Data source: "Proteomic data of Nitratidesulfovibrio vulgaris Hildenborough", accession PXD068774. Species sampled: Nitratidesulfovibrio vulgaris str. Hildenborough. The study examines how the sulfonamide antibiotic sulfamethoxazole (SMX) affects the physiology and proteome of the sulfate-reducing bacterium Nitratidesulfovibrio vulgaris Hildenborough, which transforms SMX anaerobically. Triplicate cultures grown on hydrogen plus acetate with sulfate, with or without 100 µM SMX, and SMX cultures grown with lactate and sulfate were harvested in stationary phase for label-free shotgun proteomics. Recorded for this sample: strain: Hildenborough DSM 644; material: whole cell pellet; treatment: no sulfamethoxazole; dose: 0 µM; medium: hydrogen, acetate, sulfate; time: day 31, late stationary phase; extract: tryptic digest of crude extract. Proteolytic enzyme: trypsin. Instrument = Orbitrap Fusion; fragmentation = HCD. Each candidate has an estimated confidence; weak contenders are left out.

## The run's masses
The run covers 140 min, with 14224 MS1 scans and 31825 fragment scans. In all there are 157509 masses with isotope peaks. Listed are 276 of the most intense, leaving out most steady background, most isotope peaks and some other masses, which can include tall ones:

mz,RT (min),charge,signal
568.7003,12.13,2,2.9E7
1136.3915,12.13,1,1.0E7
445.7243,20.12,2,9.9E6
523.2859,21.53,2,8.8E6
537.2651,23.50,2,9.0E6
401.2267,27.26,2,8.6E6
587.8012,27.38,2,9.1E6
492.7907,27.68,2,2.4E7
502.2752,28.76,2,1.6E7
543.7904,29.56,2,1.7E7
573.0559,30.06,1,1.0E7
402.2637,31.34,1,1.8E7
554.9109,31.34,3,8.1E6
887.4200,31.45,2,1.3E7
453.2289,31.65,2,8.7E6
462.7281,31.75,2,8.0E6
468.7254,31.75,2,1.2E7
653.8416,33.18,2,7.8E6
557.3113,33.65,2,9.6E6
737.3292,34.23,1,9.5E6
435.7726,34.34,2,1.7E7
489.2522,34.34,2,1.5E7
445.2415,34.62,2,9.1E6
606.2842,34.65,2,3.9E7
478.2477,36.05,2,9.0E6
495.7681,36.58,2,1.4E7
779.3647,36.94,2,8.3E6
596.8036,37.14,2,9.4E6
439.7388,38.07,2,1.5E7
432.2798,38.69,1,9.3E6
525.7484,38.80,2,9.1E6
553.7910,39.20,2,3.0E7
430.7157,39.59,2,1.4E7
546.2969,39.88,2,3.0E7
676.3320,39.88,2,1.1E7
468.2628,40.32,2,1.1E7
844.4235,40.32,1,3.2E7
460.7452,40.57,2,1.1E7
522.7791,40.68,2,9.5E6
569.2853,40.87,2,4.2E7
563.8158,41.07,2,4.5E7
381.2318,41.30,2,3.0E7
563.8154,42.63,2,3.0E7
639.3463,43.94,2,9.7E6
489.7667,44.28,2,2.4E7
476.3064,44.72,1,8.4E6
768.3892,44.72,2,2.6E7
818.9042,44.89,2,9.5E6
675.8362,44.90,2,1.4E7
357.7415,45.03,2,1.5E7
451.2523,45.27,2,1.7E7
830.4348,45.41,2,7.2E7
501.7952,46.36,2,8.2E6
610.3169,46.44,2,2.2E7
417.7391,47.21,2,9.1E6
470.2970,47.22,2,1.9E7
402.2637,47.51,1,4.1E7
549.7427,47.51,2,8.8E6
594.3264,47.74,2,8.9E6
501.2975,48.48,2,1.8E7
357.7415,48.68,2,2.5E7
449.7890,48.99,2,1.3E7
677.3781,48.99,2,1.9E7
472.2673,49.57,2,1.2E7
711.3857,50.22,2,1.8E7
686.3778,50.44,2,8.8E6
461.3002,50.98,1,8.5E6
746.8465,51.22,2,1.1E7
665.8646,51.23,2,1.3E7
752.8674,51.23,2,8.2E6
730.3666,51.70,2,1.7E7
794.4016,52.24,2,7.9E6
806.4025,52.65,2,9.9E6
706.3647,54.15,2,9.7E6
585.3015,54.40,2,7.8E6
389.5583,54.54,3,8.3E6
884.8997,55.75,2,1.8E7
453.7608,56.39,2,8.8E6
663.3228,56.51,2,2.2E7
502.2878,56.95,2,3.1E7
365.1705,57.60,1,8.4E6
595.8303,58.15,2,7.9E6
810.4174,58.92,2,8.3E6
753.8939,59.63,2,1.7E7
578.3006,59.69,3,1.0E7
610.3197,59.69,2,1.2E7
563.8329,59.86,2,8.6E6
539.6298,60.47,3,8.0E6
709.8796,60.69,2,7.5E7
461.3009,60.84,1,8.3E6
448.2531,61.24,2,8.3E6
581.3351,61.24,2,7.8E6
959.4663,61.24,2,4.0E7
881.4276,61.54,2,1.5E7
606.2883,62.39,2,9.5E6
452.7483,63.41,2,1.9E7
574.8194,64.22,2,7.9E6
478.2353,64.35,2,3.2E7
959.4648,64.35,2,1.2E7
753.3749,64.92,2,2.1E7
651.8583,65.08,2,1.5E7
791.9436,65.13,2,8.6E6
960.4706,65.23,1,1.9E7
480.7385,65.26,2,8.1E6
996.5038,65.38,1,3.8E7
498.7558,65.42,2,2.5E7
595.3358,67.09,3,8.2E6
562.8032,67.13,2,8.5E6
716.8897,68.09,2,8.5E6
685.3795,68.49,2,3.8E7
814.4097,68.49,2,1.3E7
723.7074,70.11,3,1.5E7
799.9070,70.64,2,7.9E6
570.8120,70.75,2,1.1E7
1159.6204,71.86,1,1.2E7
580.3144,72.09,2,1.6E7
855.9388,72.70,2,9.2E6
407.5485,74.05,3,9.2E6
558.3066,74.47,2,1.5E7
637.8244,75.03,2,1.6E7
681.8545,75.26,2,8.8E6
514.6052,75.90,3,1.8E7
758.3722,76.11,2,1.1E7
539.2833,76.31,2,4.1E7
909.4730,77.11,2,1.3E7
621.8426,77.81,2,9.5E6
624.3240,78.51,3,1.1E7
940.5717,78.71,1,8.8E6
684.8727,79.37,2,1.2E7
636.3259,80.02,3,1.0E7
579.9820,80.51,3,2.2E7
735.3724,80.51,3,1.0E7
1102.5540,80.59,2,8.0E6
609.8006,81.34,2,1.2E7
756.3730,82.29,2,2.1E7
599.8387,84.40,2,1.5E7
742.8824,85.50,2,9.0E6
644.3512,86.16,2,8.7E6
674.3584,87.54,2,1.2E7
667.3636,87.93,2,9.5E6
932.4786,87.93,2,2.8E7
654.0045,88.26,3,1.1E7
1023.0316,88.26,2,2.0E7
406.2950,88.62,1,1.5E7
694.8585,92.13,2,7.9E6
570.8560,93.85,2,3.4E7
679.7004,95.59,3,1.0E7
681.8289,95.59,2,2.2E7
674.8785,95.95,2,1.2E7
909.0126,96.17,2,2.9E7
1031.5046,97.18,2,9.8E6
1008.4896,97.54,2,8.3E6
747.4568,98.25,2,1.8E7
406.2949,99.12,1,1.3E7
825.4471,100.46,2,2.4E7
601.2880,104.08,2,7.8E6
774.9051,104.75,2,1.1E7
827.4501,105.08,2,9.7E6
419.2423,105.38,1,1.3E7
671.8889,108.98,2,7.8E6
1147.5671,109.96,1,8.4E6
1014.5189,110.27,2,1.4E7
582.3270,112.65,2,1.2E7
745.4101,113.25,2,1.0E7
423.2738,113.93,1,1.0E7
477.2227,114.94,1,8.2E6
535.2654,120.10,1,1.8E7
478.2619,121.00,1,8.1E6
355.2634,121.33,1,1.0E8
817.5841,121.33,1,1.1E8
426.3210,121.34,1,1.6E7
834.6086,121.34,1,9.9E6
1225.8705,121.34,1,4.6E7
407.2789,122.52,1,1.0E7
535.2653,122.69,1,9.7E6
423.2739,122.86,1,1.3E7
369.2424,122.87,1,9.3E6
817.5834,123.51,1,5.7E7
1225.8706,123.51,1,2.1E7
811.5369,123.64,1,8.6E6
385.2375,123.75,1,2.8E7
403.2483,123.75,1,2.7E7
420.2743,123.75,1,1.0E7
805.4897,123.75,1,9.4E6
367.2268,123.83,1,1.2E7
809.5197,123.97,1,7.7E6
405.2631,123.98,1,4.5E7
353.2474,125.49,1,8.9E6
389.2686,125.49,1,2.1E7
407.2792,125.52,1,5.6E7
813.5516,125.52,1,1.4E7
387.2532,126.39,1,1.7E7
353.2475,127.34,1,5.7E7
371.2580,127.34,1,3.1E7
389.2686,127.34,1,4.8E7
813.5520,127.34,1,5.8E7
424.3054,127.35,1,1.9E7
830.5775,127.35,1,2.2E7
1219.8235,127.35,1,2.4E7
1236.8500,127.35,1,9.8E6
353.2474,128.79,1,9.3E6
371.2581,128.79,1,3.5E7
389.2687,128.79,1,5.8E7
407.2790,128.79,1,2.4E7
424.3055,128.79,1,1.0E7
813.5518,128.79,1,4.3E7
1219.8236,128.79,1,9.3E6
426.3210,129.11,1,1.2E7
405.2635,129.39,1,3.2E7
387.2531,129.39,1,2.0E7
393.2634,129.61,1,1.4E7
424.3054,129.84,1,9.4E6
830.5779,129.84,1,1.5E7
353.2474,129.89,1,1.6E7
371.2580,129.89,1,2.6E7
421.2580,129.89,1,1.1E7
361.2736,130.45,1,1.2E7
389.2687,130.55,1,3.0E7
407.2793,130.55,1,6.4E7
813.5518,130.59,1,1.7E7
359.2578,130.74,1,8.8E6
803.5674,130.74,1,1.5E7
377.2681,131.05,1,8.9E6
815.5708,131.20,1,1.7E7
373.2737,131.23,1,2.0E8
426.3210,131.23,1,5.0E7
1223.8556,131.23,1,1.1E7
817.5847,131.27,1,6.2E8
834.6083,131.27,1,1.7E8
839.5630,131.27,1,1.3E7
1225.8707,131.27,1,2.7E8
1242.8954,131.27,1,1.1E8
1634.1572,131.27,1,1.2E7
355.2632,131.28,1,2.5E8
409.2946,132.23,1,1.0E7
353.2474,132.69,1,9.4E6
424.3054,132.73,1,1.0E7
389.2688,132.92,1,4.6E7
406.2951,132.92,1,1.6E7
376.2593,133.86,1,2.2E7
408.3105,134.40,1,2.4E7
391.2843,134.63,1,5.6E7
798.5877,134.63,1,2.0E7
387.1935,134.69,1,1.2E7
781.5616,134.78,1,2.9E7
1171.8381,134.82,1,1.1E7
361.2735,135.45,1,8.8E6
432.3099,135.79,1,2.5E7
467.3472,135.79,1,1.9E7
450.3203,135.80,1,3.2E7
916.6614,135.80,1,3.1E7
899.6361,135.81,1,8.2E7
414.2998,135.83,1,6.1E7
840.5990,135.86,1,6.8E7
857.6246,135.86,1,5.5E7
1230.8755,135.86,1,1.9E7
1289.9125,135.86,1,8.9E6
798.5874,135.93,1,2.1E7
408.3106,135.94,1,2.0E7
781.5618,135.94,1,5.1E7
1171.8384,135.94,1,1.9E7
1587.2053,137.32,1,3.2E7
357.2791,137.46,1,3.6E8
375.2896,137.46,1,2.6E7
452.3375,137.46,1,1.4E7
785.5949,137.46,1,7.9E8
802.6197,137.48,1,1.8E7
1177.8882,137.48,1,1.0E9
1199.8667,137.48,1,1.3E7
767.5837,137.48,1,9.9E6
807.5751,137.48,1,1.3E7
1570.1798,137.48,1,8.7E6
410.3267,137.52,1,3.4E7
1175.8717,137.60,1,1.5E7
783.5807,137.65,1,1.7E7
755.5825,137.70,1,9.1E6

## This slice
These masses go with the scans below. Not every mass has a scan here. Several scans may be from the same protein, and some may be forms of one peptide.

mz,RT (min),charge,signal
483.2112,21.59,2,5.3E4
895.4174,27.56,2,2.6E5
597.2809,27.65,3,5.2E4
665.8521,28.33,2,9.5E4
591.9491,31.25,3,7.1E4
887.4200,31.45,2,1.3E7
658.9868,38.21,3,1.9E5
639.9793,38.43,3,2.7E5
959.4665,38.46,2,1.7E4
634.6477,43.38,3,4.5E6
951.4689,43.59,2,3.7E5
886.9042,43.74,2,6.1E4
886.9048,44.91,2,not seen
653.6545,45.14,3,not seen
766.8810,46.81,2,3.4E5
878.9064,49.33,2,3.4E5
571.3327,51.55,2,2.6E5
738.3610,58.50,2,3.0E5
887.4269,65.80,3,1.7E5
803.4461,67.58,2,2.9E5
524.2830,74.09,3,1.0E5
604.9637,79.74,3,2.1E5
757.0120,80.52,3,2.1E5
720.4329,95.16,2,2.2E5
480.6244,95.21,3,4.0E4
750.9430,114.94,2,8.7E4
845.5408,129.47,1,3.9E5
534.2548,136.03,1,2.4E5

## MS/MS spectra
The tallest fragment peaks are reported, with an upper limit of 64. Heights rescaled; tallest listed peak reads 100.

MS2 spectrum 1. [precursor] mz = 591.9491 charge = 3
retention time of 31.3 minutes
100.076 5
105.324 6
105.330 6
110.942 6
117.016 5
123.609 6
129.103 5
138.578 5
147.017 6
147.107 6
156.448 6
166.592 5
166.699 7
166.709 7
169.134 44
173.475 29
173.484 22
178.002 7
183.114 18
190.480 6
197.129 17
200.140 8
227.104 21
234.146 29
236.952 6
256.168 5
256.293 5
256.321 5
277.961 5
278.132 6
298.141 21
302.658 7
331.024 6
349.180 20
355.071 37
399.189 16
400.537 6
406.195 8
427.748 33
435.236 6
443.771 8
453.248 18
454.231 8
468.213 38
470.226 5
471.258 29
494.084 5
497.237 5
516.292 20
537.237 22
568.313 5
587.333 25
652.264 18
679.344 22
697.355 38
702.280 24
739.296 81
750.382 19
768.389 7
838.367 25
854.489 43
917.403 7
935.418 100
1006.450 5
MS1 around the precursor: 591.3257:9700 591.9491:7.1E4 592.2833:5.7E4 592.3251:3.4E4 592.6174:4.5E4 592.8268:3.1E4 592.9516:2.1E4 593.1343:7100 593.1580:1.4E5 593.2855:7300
Sequences that fit:
1) QVAATPEAAPVSDMGDSK (99%)
Protein: Peptidoglycan-associated lipoprotein (pal, Q726K3)
Peak labels: y1-H2O = 129.103 | internal PV-CO = 169.134 | internal PV = 197.129 | a2 = 200.140 | internal PE = 227.104 | y2 = 234.146 | internal PEA = 298.141 | internal ATPE = 399.189 | y4 = 406.195 | b5-H2O = 453.248 | b5-NH3 = 454.231 | y9++ = 468.213 | b5 = 471.258 | y5 = 537.237 | b6 = 568.313 | y6 = 652.264 | b7-H2O = 679.344 | b7 = 697.355 | y7 = 739.296 | b8-H2O = 750.382 | b8 = 768.389 | y8 = 838.367 | y9-H2O = 917.403 | y9 = 935.418 | y10 = 1006.450

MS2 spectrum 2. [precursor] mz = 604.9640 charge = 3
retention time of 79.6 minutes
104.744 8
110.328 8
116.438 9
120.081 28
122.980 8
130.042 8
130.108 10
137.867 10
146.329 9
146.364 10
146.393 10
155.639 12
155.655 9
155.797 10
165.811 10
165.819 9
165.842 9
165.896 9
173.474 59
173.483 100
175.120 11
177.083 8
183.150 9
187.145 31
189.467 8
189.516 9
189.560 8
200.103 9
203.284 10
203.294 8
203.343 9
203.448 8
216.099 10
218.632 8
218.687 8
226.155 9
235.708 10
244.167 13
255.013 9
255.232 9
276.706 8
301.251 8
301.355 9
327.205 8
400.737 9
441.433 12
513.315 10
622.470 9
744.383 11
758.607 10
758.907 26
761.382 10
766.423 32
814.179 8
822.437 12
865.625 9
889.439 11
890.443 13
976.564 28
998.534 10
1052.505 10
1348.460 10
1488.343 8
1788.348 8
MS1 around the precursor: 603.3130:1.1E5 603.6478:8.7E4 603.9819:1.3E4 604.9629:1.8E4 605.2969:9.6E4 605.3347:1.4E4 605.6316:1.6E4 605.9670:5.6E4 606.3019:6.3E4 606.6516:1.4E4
Sequences that fit:
1) TIFEAFSQGAEETVQR (60%)
Protein: Sensory/regulatory protein RpfC (DVU_0681, Q72E97), if the peptide is right
Peak labels: imm. F = 120.081 | y1 = 175.120 | a2 = 187.145 | y6 = 761.382 | y8 = 889.439 | b10 = 1052.505

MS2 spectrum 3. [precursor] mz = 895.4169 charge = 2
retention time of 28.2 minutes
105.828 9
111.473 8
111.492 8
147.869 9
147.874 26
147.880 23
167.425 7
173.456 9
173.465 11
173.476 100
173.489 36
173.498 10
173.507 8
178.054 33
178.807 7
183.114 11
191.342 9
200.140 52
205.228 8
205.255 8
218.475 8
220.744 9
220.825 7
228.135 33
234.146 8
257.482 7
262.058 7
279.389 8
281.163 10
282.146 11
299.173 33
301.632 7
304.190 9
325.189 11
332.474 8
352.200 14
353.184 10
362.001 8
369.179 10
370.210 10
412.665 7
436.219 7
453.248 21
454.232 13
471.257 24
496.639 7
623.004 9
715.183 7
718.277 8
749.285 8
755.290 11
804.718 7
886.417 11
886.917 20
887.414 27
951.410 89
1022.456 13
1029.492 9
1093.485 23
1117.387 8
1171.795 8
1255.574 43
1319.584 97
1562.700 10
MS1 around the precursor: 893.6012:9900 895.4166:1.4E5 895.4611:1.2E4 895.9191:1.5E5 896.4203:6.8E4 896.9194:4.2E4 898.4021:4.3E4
Against scan 1, this peptide measures about 15.99 Da heavier. The peaks in common include scan 1's b5 and y2. Moved by the same mass: scan 1's y7 to 755.290, y9 to 951.410, y10 to 1022.456.
Sequences that fit:
1) QVAATPEAAPVSDM[Oxidation]GDSK (99%)
Protein: Peptidoglycan-associated lipoprotein (pal, Q726K3)
Peak labels: a2 = 200.140 | b2 = 228.135 | y2 = 234.146 | b3-H2O = 281.163 | b3-NH3 = 282.146 | b3 = 299.173 | b4-H2O = 352.200 | b4-NH3 = 353.184 | internal PEAA = 369.179 | b4 = 370.210 | b5-H2O = 453.248 | b5-NH3 = 454.232 | b5 = 471.257 | y7 = 755.290 | parent-H2O++ = 886.417 | parent-H2O++ M+1 = 886.917 | y9-CH4SO = 887.414 | y9 = 951.410 | y10 = 1022.456 | y11-CH4SO = 1029.492 | y11 = 1093.485 | y13 = 1319.584 | y16 = 1562.700

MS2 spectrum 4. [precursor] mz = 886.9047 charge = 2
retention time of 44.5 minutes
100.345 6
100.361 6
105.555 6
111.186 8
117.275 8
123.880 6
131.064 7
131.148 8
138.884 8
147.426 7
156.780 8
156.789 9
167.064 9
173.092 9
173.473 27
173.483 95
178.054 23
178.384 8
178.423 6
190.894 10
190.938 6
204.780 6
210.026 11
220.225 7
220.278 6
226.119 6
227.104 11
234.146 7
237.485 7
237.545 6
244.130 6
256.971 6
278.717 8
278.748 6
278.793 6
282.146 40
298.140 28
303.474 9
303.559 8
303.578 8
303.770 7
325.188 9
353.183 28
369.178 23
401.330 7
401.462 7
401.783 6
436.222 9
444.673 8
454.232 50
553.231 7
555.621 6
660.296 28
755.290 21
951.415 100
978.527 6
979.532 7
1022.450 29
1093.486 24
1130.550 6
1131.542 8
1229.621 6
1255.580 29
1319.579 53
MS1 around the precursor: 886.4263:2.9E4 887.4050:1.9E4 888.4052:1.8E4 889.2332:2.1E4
Compared with scan 3, the neutral mass is about 17.02 Da lighter. Recurring here: scan 3's y2, y7, y9, y10, y11 and y13. Moved by the same mass: scan 3's b3 to 282.146, b4 to 353.183, b5 to 454.232.
Sequences that fit:
1) [Gln->pyro-Glu]-QVAATPEAAPVSDM[Oxidation]GDSK (99%)
Protein: Peptidoglycan-associated lipoprotein (pal, Q726K3)
Peak labels: internal AT = 173.092 | internal AAT-H2O = 226.119 | internal PE = 227.104 | y2 = 234.146 | internal AAT = 244.130 | b3 = 282.146 | internal PEA = 298.140 | a4 = 325.188 | b4 = 353.183 | internal PEAA = 369.178 | b5-H2O = 436.222 | b5 = 454.232 | y5 = 553.231 | y13++ = 660.296 | y7 = 755.290 | y9 = 951.415 | y10 = 1022.450 | y11 = 1093.486 | y13-CH4SO = 1255.580 | y13 = 1319.579

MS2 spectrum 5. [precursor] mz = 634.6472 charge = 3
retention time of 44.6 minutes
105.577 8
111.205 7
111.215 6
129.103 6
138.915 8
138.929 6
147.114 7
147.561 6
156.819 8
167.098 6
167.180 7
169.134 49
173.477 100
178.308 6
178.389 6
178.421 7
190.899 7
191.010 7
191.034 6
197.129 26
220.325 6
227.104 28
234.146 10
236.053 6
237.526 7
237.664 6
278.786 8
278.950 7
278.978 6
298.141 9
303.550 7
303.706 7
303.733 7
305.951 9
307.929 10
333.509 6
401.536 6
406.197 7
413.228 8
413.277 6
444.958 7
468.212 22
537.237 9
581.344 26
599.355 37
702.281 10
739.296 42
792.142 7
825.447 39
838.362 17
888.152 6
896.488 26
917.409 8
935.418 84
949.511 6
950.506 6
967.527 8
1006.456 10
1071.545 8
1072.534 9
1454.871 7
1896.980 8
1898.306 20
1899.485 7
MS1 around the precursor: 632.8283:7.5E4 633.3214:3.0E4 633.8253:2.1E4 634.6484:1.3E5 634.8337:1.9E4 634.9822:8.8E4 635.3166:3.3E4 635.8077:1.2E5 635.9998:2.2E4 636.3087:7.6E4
Against scan 1, this peptide measures about 128.09 Da heavier. The peaks in common include that scan's y2, y4, y5, y7, y8, y9, y9++ and y10. Shifted by that mass: that scan's b5 to 599.355 (b6 here), b7 to 825.447 (b8 here), b8 to 896.488 (b9 here).
Sequences that fit:
1) KQVAATPEAAPVSDMGDSK (99%)
Protein: Peptidoglycan-associated lipoprotein (pal, Q726K3)
Peak labels: y1-H2O = 129.103 | y1 = 147.114 | internal PV-CO = 169.134 | internal PV = 197.129 | internal PE = 227.104 | y2 = 234.146 | internal PEA = 298.141 | y4 = 406.197 | b8++ = 413.228 | y9++ = 468.212 | y5 = 537.237 | b6-H2O = 581.344 | b6 = 599.355 | y7 = 739.296 | b8 = 825.447 | y8 = 838.362 | b9 = 896.488 | y9-H2O = 917.409 | y9 = 935.418 | b10-H2O = 949.511 | b10-NH3 = 950.506 | b10 = 967.527 | y10 = 1006.456

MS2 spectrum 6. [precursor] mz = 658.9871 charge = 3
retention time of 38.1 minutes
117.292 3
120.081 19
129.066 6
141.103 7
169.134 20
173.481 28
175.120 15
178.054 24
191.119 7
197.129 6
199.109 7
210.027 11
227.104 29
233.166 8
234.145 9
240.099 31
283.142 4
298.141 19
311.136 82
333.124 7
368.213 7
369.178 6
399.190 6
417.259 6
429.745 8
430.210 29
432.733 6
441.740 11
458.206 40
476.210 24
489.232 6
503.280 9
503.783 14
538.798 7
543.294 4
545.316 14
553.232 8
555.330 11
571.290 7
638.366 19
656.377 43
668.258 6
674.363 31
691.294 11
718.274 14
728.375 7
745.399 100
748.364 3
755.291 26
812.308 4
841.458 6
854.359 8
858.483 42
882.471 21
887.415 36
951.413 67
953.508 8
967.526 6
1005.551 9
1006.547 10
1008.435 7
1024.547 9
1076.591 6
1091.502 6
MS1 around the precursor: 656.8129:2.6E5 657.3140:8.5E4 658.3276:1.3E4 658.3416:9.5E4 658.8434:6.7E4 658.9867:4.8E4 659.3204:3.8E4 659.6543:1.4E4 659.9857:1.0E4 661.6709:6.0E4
Against scan 3, the neutral mass is about 185.12 Da heavier. Recurring here: scan 3's y2, y7 and y9. Moved by the same mass: that scan's b4 to 555.330 (b5 here), b5 to 656.377 (b6 here).
Sequences that fit:
1) [Carbamidomethyl]-KQVAATPEAAPVSDM[Oxidation]GDSK (55%)
2) K[Carbamidomethyl]QVAATPEAAPVSDM[Oxidation]GDSK (10%)
Too few site-determining ions to place the modification firmly.
Protein: Peptidoglycan-associated lipoprotein (pal, Q726K3), if the peptide is right
Peak labels (first sequence): y2 = 234.145 | internal PEA = 298.141 | b7-H2O++ = 368.213 | internal PEAA = 369.178 | internal ATPE = 399.190 | b8-H2O++ = 432.733 | b8++ = 441.740 | y9++ = 476.210 | y5-CH4SO = 489.232 | y5 = 553.232 | b5 = 555.330 | b6-H2O = 638.366 | b6 = 656.377 | y6 = 668.258 | y7-CH4SO = 691.294 | y7 = 755.291 | y8 = 854.359 | b8 = 882.471 | y9-CH4SO = 887.415 | y9 = 951.413 | b9 = 953.508 | b10 = 1024.547

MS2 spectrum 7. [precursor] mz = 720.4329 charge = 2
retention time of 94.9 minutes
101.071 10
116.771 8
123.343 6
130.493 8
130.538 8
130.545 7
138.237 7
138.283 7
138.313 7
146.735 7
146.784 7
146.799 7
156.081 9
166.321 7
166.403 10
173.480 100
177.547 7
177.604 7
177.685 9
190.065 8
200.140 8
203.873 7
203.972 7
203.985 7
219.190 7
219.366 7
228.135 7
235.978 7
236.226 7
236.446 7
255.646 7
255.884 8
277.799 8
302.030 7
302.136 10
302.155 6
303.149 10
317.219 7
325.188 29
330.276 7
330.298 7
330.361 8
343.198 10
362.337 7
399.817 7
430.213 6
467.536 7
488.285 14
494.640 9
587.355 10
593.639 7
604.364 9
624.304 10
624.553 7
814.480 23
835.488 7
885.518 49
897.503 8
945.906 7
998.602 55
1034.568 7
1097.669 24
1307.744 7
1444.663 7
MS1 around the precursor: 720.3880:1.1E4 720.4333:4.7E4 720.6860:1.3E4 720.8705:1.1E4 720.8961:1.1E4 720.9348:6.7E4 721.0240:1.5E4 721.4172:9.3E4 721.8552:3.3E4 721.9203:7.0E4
Sequences that fit:
1) LTQVLANLVGNAVK (99%)
Protein: Sensory/regulatory protein RpfC (DVU_0681, Q72E97)
Peak labels: imm. Q = 101.071 | y3 = 317.219 | b3-H2O = 325.188 | b3 = 343.198 | y5 = 488.285 | y6 = 587.355 | y8 = 814.480 | y9 = 885.518 | y10 = 998.602 | y11 = 1097.669

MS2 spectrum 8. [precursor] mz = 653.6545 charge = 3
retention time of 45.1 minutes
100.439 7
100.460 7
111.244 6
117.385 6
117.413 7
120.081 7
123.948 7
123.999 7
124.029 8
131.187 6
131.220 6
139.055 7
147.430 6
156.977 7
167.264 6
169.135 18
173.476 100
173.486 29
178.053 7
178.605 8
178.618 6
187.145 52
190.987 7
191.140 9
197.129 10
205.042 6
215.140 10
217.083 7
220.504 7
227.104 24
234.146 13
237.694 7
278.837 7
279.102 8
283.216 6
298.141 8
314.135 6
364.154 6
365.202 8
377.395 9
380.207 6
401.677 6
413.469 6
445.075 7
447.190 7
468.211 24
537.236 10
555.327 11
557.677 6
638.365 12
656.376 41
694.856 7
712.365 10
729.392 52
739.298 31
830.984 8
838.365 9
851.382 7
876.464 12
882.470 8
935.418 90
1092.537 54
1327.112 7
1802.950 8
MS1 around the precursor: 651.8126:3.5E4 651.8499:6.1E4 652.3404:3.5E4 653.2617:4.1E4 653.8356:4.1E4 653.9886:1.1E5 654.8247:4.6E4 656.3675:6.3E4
Sequences that fit:
1) [Carbamidomethyl]-KQVAATPEAAPVSDMGDSK (30%)
Protein: Peptidoglycan-associated lipoprotein (pal, Q726K3), if the peptide is right
Peak labels: y2 = 234.146 | internal PEA = 298.141 | y9++ = 468.211 | y5 = 537.236 | b5 = 555.327 | b6-H2O = 638.365 | b6 = 656.376 | y7 = 739.298 | y8 = 838.365 | b8 = 882.470 | y9 = 935.418

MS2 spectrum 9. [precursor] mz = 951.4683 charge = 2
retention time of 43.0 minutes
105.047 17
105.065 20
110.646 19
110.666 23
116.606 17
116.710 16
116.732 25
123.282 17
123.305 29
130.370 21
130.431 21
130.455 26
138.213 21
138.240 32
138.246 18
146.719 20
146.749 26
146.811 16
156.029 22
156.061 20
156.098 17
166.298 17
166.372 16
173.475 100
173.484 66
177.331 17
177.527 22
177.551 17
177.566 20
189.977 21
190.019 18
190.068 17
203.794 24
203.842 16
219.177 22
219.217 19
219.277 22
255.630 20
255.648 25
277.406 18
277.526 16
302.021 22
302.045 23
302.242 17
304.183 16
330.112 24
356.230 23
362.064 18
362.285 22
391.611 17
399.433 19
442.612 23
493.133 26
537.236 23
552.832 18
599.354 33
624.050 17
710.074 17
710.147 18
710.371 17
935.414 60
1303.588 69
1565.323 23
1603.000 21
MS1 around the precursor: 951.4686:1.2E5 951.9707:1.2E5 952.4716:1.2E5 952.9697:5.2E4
Same neutral mass as scan 5, in a different charge state, but 2 min earlier. Recurring here: that scan's b6, y5 and y9.
Sequences that fit:
1) KQVAATPEAAPVSDMGDSK (60%)
Protein: Peptidoglycan-associated lipoprotein (pal, Q726K3), if the peptide is right
Peak labels: b3 = 356.230 | y5 = 537.236 | b6 = 599.354 | y9 = 935.414 | y13 = 1303.588

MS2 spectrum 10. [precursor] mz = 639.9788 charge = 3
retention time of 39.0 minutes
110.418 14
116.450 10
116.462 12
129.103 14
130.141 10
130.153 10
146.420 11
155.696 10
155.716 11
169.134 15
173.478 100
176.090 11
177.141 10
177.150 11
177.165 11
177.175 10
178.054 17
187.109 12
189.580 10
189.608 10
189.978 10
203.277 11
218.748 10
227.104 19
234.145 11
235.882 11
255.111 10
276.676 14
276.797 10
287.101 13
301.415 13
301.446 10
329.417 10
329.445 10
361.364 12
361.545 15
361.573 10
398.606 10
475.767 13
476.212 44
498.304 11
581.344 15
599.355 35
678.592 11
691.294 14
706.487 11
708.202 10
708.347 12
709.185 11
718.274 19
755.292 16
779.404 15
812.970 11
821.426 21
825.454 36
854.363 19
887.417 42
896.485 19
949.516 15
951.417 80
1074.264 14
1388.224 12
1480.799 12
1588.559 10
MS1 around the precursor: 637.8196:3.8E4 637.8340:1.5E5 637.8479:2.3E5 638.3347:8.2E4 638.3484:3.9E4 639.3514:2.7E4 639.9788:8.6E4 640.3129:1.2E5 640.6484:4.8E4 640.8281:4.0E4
Compared with scan 5, the neutral mass is about 15.99 Da heavier. Recurring here: that scan's b6, b8, b9 and y2. Moved by the same mass, divided by the ion's charge: scan 5's y7 to 755.292, y8 to 854.363, y9 to 951.417, y9++ to 476.212.
Sequences that fit:
1) KQVAATPEAAPVSDM[Oxidation]GDSK (90%)
Protein: Peptidoglycan-associated lipoprotein (pal, Q726K3)
Peak labels: y1-H2O = 129.103 | y2 = 234.145 | y9++ = 476.212 | b5 = 498.304 | b6-H2O = 581.344 | b6 = 599.355 | y7-CH4SO = 691.294 | y7 = 755.292 | b8 = 825.454 | y8 = 854.363 | y9-CH4SO = 887.417 | b9 = 896.485 | b10-H2O = 949.516 | y9 = 951.417

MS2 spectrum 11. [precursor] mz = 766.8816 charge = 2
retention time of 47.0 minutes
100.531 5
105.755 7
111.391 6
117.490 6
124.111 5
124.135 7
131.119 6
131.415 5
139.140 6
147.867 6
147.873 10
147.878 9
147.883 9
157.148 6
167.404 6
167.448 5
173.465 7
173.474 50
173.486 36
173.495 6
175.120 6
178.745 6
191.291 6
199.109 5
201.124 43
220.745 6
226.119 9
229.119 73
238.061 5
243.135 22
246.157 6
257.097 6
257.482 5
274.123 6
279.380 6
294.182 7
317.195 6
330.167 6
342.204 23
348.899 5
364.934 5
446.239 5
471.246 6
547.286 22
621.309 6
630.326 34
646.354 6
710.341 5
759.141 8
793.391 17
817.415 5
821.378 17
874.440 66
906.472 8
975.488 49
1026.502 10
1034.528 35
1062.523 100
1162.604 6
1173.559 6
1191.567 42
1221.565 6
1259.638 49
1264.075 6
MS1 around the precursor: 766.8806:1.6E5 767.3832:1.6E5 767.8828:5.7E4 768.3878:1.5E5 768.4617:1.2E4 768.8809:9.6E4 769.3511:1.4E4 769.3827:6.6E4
Sequences that fit:
1) DLLESTGGNVTEAAR (99%)
Protein: Sigma-54 dependent transcriptional regulator/response regulator (DVU_0946, Q72DI3)
Peak labels: y1 = 175.120 | a2 = 201.124 | b2 = 229.119 | internal LE = 243.135 | y2 = 246.157 | y3 = 317.195 | internal LES = 330.167 | b3 = 342.204 | y4 = 446.239 | b4 = 471.246 | y5 = 547.286 | y6 = 646.354 | y8 = 817.415 | y9 = 874.440 | y10 = 975.488 | y11 = 1062.523 | y12-H2O = 1173.559 | y12 = 1191.567

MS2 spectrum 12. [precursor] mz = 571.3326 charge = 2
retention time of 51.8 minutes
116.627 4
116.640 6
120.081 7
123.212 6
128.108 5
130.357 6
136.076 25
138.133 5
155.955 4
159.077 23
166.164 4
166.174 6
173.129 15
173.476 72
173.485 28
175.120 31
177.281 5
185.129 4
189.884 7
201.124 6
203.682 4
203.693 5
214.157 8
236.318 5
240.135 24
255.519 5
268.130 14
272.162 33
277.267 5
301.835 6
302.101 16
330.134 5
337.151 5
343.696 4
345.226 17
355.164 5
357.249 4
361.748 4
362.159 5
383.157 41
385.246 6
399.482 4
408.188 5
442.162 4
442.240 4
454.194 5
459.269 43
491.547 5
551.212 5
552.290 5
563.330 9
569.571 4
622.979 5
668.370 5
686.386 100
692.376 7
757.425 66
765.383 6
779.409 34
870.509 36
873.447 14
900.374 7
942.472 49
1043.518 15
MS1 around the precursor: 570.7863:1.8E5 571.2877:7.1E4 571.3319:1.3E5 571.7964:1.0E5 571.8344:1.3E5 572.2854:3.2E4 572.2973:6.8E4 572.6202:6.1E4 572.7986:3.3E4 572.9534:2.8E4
Sequences that fit:
1) SALLAPSEVVR (99%)
Protein: Sensory/regulatory protein RpfC (DVU_0681, Q72E97)
Peak labels: b2 = 159.077 | y1 = 175.120 | b3 = 272.162 | y6++ = 343.696 | a4 = 357.249 | b4 = 385.246 | y6-H2O = 668.370 | y6 = 686.386 | y7 = 757.425 | y8 = 870.509
Likely interfering peptide: VTYSEFLQR/2 at m/z 571.80, with b2 = 201.124 | y4 = 563.330 | y5 = 692.376 | y6 = 779.409 | y7 = 942.472 | y8 = 1043.518

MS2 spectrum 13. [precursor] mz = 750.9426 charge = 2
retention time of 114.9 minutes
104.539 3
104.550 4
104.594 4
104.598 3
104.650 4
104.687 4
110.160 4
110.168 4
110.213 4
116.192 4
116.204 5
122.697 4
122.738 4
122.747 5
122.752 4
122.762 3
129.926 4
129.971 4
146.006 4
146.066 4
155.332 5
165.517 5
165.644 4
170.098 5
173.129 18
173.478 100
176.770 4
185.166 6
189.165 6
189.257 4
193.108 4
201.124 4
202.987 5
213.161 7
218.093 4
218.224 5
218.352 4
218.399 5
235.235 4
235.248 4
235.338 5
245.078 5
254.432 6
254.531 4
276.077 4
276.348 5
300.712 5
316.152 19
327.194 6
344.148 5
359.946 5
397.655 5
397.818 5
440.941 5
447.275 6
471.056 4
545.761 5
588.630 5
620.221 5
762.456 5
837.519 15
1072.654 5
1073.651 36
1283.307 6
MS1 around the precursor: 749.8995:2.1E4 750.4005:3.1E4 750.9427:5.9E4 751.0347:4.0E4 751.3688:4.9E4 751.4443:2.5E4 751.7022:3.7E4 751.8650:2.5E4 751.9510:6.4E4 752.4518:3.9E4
Sequences that fit:
1) LSDIPLLAATFLAR (60%)
Protein: Sigma-54 dependent transcriptional regulator/response regulator (DVU_0946, Q72DI3), if the peptide is right
Peak labels: a2 = 173.129 | b2 = 201.124 | b3 = 316.152 | y10 = 1072.654

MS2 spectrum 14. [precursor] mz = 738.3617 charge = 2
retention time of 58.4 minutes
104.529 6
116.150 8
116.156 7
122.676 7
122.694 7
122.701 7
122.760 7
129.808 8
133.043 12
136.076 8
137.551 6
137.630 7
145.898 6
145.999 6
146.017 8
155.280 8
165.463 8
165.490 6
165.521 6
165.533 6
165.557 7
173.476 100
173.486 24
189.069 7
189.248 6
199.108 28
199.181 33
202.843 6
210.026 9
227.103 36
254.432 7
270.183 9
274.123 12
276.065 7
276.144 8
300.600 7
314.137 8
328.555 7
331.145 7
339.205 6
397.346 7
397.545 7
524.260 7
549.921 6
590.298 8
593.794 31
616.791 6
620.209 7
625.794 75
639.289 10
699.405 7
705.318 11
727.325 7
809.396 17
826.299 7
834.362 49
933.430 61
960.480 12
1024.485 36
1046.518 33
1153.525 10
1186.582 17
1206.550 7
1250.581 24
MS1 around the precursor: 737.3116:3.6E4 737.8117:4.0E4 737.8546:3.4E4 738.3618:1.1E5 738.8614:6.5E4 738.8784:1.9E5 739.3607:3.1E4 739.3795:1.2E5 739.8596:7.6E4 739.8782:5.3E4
Sequences that fit:
1) VGLC[Carbamidomethyl]LVEDDTAGAR (90%)
Protein: Sensory/regulatory protein RpfC (DVU_0681, Q72E97)
Peak labels: imm. C(cam) = 133.043 | b3 = 270.183 | y6 = 590.298 | y7 = 705.318 | y8 = 834.362 | y9 = 933.430 | y10 = 1046.518 | y11 = 1206.550

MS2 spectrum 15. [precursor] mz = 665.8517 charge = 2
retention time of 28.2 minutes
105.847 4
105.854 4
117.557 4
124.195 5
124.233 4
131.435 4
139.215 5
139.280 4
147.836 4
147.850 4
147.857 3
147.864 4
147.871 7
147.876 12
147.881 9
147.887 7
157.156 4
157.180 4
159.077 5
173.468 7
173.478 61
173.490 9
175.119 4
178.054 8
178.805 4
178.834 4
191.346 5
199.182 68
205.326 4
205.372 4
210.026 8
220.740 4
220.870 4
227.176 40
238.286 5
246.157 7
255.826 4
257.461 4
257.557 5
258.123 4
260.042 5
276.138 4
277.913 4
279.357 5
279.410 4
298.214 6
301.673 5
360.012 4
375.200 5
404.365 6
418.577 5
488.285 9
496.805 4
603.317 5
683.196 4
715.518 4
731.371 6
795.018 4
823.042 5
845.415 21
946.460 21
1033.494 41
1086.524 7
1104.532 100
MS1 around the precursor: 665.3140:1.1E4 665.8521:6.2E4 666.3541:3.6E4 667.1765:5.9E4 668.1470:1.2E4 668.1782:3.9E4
Sequences that fit:
1) IIASTNQDLEAR (99%)
Protein: Sigma-54 dependent transcriptional regulator/response regulator (DVU_0946, Q72DI3)
Peak labels: internal AS = 159.077 | y1 = 175.119 | a2 = 199.182 | b2 = 227.176 | y2 = 246.157 | b3 = 298.214 | y3 = 375.200 | y4 = 488.285 | y5 = 603.317 | y6 = 731.371 | y7 = 845.415 | y8 = 946.460 | y9 = 1033.494 | y10-H2O = 1086.524 | y10 = 1104.532

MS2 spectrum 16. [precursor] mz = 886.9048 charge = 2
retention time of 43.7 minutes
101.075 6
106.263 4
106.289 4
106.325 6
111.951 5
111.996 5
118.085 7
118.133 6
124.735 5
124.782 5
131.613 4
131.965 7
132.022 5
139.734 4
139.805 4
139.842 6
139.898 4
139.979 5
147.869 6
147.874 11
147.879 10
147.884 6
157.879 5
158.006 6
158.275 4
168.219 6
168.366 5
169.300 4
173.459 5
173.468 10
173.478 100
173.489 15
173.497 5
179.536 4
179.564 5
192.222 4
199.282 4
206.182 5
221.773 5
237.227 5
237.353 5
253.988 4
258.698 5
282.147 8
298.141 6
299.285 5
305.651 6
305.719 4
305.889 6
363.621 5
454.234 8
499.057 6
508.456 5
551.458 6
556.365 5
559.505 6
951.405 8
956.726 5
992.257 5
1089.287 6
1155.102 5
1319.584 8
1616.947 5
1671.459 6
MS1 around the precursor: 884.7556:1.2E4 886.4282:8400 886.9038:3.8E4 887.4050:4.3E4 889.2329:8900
The same precursor as scan 4. Recurring here: scan 4's b3, b5, y9 and y13.
Sequences that fit:
1) [Gln->pyro-Glu]-QVAATPEAAPVSDM[Oxidation]GDSK (60%)
Protein: Peptidoglycan-associated lipoprotein (pal, Q726K3), if the peptide is right
Peak labels: b3 = 282.147 | b5 = 454.234 | y9 = 951.405 | y13 = 1319.584

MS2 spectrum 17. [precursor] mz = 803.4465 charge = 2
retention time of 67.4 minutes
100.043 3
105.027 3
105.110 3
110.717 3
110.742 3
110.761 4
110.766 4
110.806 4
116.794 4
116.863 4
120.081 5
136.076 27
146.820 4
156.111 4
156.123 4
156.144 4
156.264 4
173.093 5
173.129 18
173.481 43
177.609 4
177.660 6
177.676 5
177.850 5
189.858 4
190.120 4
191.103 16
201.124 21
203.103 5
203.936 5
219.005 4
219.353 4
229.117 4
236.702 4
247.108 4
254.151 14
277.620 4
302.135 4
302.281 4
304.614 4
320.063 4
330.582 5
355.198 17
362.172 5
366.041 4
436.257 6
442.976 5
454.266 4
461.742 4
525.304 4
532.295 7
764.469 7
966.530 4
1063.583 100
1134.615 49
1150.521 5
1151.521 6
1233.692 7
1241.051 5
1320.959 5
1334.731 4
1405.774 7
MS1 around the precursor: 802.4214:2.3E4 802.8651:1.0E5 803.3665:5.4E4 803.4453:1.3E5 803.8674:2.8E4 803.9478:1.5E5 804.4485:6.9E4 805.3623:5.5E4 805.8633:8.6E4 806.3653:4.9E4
Sequences that fit:
1) TVATVAPSDYTVLIR (99%)
Protein: Sigma-54 dependent transcriptional regulator/response regulator (DVU_0946, Q72DI3)
Peak labels: imm. Y = 136.076 | internal AT = 173.093 | a2 = 173.129 | b2 = 201.124 | b3-H2O = 254.151 | b4-H2O = 355.198 | b5-H2O = 454.266 | b6-H2O = 525.304 | y9++ = 532.295 | y6 = 764.469 | y8 = 966.530 | y9 = 1063.583 | y10 = 1134.615 | y11 = 1233.692 | y12 = 1334.731 | y13 = 1405.774

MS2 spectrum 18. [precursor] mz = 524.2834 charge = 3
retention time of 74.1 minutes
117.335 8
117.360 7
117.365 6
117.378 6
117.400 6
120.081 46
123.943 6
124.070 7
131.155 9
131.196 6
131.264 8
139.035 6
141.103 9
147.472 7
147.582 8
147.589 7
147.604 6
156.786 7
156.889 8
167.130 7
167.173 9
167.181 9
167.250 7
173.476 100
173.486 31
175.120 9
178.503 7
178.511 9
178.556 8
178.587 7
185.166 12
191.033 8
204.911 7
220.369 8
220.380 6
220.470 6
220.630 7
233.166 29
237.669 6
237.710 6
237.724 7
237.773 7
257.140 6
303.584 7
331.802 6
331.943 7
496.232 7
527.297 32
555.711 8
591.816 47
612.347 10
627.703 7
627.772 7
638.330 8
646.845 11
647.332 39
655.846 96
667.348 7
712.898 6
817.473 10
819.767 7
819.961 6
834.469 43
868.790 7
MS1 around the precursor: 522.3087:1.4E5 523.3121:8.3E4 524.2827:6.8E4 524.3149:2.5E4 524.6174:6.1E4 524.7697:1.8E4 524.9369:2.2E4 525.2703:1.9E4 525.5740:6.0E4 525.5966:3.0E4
Sequences that fit:
1) FLQEGEVRPVGSPR (90%)
Protein: Sigma-54 dependent transcriptional regulator/response regulator (DVU_0946, Q72DI3)
Peak labels: imm. F = 120.081 | y1 = 175.120 | a2 = 233.166 | y10++ = 527.297 | y11++ = 591.816 | y6 = 612.347 | y12-H2O++ = 646.845 | y12-NH3++ = 647.332 | y12++ = 655.846

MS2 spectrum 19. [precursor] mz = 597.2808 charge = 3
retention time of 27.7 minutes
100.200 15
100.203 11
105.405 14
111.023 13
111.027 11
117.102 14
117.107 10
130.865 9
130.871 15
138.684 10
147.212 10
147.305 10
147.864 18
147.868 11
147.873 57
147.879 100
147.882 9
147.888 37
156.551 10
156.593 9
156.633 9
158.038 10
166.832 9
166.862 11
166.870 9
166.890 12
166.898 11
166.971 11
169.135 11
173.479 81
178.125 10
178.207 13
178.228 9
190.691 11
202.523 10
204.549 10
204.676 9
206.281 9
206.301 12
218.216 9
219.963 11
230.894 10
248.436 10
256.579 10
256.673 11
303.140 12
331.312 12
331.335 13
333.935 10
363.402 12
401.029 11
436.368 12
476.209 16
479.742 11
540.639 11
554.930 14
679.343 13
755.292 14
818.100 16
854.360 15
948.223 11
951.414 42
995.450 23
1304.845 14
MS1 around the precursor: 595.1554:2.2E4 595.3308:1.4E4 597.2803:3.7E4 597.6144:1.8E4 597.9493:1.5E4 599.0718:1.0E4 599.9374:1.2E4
Relative to scan 1, this peptide measures about 16.00 Da heavier. Moved by the same mass, divided by the ion's charge: that scan's y7 to 755.292, y8 to 854.360, y9 to 951.414, y9++ to 476.209.
Sequences that fit:
1) QVAATPEAAPVSDM[Oxidation]GDSK (60%)
Protein: Peptidoglycan-associated lipoprotein (pal, Q726K3), if the peptide is right
Peak labels: y9++ = 476.209 | b7-H2O = 679.343 | y7 = 755.292 | y8 = 854.360 | y9 = 951.414

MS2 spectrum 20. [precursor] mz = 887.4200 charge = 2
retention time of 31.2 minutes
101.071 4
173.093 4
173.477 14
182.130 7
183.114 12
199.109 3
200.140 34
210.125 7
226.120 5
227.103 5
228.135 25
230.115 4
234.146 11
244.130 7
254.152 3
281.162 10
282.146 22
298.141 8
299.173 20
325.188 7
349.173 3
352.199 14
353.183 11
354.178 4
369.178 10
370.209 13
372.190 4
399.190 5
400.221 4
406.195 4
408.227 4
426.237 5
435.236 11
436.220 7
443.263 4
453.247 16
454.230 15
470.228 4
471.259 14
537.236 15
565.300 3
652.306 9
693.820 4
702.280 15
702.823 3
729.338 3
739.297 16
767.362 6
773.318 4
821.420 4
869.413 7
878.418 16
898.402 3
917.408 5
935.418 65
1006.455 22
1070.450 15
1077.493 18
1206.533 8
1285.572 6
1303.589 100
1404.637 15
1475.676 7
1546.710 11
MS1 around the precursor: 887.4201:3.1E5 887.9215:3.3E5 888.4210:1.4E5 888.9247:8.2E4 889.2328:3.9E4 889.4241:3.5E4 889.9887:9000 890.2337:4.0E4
Same neutral mass as scan 1, at another charge and at about the same time. Shared peaks include scan 1's b5, y2, y4, y5, y7, y9 and y10.
Sequences that fit:
1) QVAATPEAAPVSDMGDSK (99%)
Protein: Peptidoglycan-associated lipoprotein (pal, Q726K3)
Peak labels: a1 = 101.071 | internal AT = 173.093 | internal TP = 199.109 | a2 = 200.140 | b2-H2O = 210.125 | internal AAT-H2O = 226.120 | internal PE = 227.103 | b2 = 228.135 | y2 = 234.146 | internal AAT = 244.130 | b3-H2O = 281.162 | b3-NH3 = 282.146 | internal PEA = 298.141 | b3 = 299.173 | y3 = 349.173 | b4-H2O = 352.199 | b4-NH3 = 353.183 | internal PEAA = 369.178 | b4 = 370.209 | internal ATPE = 399.190 | y4 = 406.195 | a5 = 443.263 | b5-H2O = 453.247 | b5-NH3 = 454.230 | b5 = 471.259 | y5 = 537.236 | internal PEAAPV = 565.300 | y14-H2O++ = 693.820 | y14++ = 702.823 | y15-H2O++ = 729.338 | y7 = 739.297 | b9-H2O = 821.420 | parent-H2O++ = 878.418 | y9-H2O = 917.408 | y9 = 935.418 | y10 = 1006.455 | y11 = 1077.493 | y12 = 1206.533 | y13-H2O = 1285.572 | y13 = 1303.589 | y14 = 1404.637 | y15 = 1475.676 | y16 = 1546.710

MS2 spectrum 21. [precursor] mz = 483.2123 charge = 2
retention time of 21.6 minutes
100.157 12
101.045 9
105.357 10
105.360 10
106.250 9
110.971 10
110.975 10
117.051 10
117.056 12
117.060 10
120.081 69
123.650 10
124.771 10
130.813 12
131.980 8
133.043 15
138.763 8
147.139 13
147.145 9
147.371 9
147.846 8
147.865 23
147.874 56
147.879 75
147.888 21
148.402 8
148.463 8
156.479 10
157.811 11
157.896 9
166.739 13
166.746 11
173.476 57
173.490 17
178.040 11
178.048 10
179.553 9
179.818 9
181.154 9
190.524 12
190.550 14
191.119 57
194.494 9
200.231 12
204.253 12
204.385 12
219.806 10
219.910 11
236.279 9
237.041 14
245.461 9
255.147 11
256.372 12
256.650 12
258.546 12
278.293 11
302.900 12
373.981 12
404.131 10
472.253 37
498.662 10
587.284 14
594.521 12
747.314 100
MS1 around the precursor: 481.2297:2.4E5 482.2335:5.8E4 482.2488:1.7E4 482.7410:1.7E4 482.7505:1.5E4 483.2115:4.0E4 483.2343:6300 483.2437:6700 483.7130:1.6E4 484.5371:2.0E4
Sequences that fit:
1) AFC[Carbamidomethyl]DEAPR (55%)
Protein: Sensory/regulatory protein RpfC (DVU_0681, Q72E97), if the peptide is right
Peak labels: imm. F = 120.081 | imm. C(cam) = 133.043 | a2 = 191.119 | y2-NH3 = 255.147 | y4 = 472.253 | y5 = 587.284 | y6 = 747.314

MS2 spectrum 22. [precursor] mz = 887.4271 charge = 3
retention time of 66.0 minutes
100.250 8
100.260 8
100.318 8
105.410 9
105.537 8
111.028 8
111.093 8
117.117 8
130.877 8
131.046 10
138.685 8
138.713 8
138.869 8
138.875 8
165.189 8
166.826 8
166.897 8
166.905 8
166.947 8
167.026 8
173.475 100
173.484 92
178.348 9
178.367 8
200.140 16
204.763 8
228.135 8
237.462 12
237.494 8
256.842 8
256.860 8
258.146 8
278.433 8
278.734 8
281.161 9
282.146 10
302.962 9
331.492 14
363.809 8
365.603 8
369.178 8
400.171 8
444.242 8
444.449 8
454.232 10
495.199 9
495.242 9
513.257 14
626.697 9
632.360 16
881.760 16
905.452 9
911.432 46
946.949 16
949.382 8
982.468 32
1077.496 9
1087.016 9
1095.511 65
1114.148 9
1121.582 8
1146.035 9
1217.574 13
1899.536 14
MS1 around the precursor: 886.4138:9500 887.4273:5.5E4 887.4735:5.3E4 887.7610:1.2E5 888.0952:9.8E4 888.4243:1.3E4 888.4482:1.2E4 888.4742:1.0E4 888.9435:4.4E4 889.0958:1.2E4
Sequences that fit:
1) QVAATPEAAPVSDMGDSKSADMAALAR (90%)
Protein: Peptidoglycan-associated lipoprotein (pal, Q726K3)
Peak labels: a2 = 200.140 | b2 = 228.135 | b3-H2O = 281.161 | b3-NH3 = 282.146 | internal PEAA = 369.178 | b5-NH3 = 454.232 | y6 = 632.360 | parent-NH3+++ = 881.760 | y9 = 905.452 | y18++ = 911.432 | y19++ = 946.949 | y20++ = 982.468 | y22-NH3++ = 1087.016 | y22++ = 1095.511 | y23++ = 1146.035

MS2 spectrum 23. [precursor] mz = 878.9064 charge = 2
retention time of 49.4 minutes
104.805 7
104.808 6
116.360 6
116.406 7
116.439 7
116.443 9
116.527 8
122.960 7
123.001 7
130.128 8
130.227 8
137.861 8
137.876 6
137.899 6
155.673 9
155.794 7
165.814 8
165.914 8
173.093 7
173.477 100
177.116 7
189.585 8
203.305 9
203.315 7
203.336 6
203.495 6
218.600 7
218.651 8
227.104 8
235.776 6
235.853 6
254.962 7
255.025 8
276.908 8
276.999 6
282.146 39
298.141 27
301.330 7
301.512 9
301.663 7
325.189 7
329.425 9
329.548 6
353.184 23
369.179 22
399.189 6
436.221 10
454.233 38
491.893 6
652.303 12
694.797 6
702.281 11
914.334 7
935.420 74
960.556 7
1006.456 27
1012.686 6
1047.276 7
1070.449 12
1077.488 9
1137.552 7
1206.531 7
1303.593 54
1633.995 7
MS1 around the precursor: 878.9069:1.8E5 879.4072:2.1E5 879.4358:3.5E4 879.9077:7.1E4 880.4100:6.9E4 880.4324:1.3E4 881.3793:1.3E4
Compared with scan 4, this peptide measures about 16.00 Da lighter. Recurring here: scan 4's b3, b4 and b5. Moved by the same mass, divided by the ion's charge: scan 4's y9 to 935.420, y10 to 1006.456, y11 to 1077.488, y13 to 1303.593, y13++ to 652.303.
Sequences that fit:
1) [Gln->pyro-Glu]-QVAATPEAAPVSDMGDSK (90%)
Protein: Peptidoglycan-associated lipoprotein (pal, Q726K3)
Peak labels: b3 = 282.146 | internal PEA = 298.141 | a4 = 325.189 | b4 = 353.184 | internal PEAA = 369.179 | internal ATPE = 399.189 | b5-H2O = 436.221 | b5 = 454.233 | y13++ = 652.303 | y9 = 935.420 | y10 = 1006.456 | y11 = 1077.488 | y12 = 1206.531 | y13 = 1303.593

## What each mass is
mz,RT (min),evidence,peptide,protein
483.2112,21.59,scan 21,AFC[Carbamidomethyl]DEAPR (uncertain),"Sensory/regulatory protein RpfC (Q72E97), if the peptide is right"
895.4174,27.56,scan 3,QVAATPEAAPVSDM[Oxidation]GDSK,pal
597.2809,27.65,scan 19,QVAATPEAAPVSDM[Oxidation]GDSK (uncertain),"pal, if the peptide is right"
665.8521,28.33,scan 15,IIASTNQDLEAR,Sigma-54 dependent transcriptional regulator/response regulator (Q72DI3)
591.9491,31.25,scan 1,QVAATPEAAPVSDMGDSK,pal
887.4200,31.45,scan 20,QVAATPEAAPVSDMGDSK,pal
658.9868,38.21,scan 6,[Carbamidomethyl]-KQVAATPEAAPVSDM[Oxidation]GDSK (uncertain),"pal, if the peptide is right"
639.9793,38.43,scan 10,KQVAATPEAAPVSDM[Oxidation]GDSK,pal
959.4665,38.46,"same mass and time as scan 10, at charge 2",KQVAATPEAAPVSDM[Oxidation]GDSK,pal
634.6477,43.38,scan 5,KQVAATPEAAPVSDMGDSK,pal
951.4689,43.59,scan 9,KQVAATPEAAPVSDMGDSK (uncertain),"pal, if the peptide is right"
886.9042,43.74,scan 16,[Gln->pyro-Glu]-QVAATPEAAPVSDM[Oxidation]GDSK (uncertain),"pal, if the peptide is right"
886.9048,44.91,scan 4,[Gln->pyro-Glu]-QVAATPEAAPVSDM[Oxidation]GDSK,pal
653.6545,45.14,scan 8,[Carbamidomethyl]-KQVAATPEAAPVSDMGDSK (only a guess),"pal, if the peptide is right"
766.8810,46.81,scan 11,DLLESTGGNVTEAAR,Sigma-54 dependent transcriptional regulator/response regulator (Q72DI3)
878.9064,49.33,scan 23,[Gln->pyro-Glu]-QVAATPEAAPVSDMGDSK,pal
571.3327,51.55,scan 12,SALLAPSEVVR,Sensory/regulatory protein RpfC (Q72E97)
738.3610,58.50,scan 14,VGLC[Carbamidomethyl]LVEDDTAGAR,Sensory/regulatory protein RpfC (Q72E97)
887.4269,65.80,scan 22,QVAATPEAAPVSDMGDSKSADMAALAR,pal
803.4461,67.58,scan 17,TVATVAPSDYTVLIR,Sigma-54 dependent transcriptional regulator/response regulator (Q72DI3)
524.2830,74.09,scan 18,FLQEGEVRPVGSPR,Sigma-54 dependent transcriptional regulator/response regulator (Q72DI3)
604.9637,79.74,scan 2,TIFEAFSQGAEETVQR (uncertain),"Sensory/regulatory protein RpfC (Q72E97), if the peptide is right"
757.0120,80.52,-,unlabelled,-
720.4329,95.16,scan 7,LTQVLANLVGNAVK,Sensory/regulatory protein RpfC (Q72E97)
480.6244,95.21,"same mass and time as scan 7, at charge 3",LTQVLANLVGNAVK,Sensory/regulatory protein RpfC (Q72E97)
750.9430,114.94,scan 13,LSDIPLLAATFLAR (uncertain),"Sigma-54 dependent transcriptional regulator/response regulator (Q72DI3), if the peptide is right"
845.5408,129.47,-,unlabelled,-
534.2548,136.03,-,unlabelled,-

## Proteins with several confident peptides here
- Scans 1, 3, 4, 5, 10, 20, 22 and 23: 3 peptides of Peptidoglycan-associated lipoprotein (pal, Q726K3). These scans cover residues 26-53 of its 167 residues. Scans 6, 8, 9, 16 and 19 may belong here too.
- Scans 7, 12 and 14: 3 peptides of Sensory/regulatory protein RpfC (DVU_0681, Q72E97). These scans cover residues 258-271, 545-555 and 620-633 of its 667 residues. Scans 2 and 21 may belong here too.
- Scans 11, 15, 17 and 18: 4 peptides of Sigma-54 dependent transcriptional regulator/response regulator (DVU_0946, Q72DI3). These scans cover residues 160-174, 262-275, 283-294 and 434-448 of its 476 residues. Scan 13 may belong here too.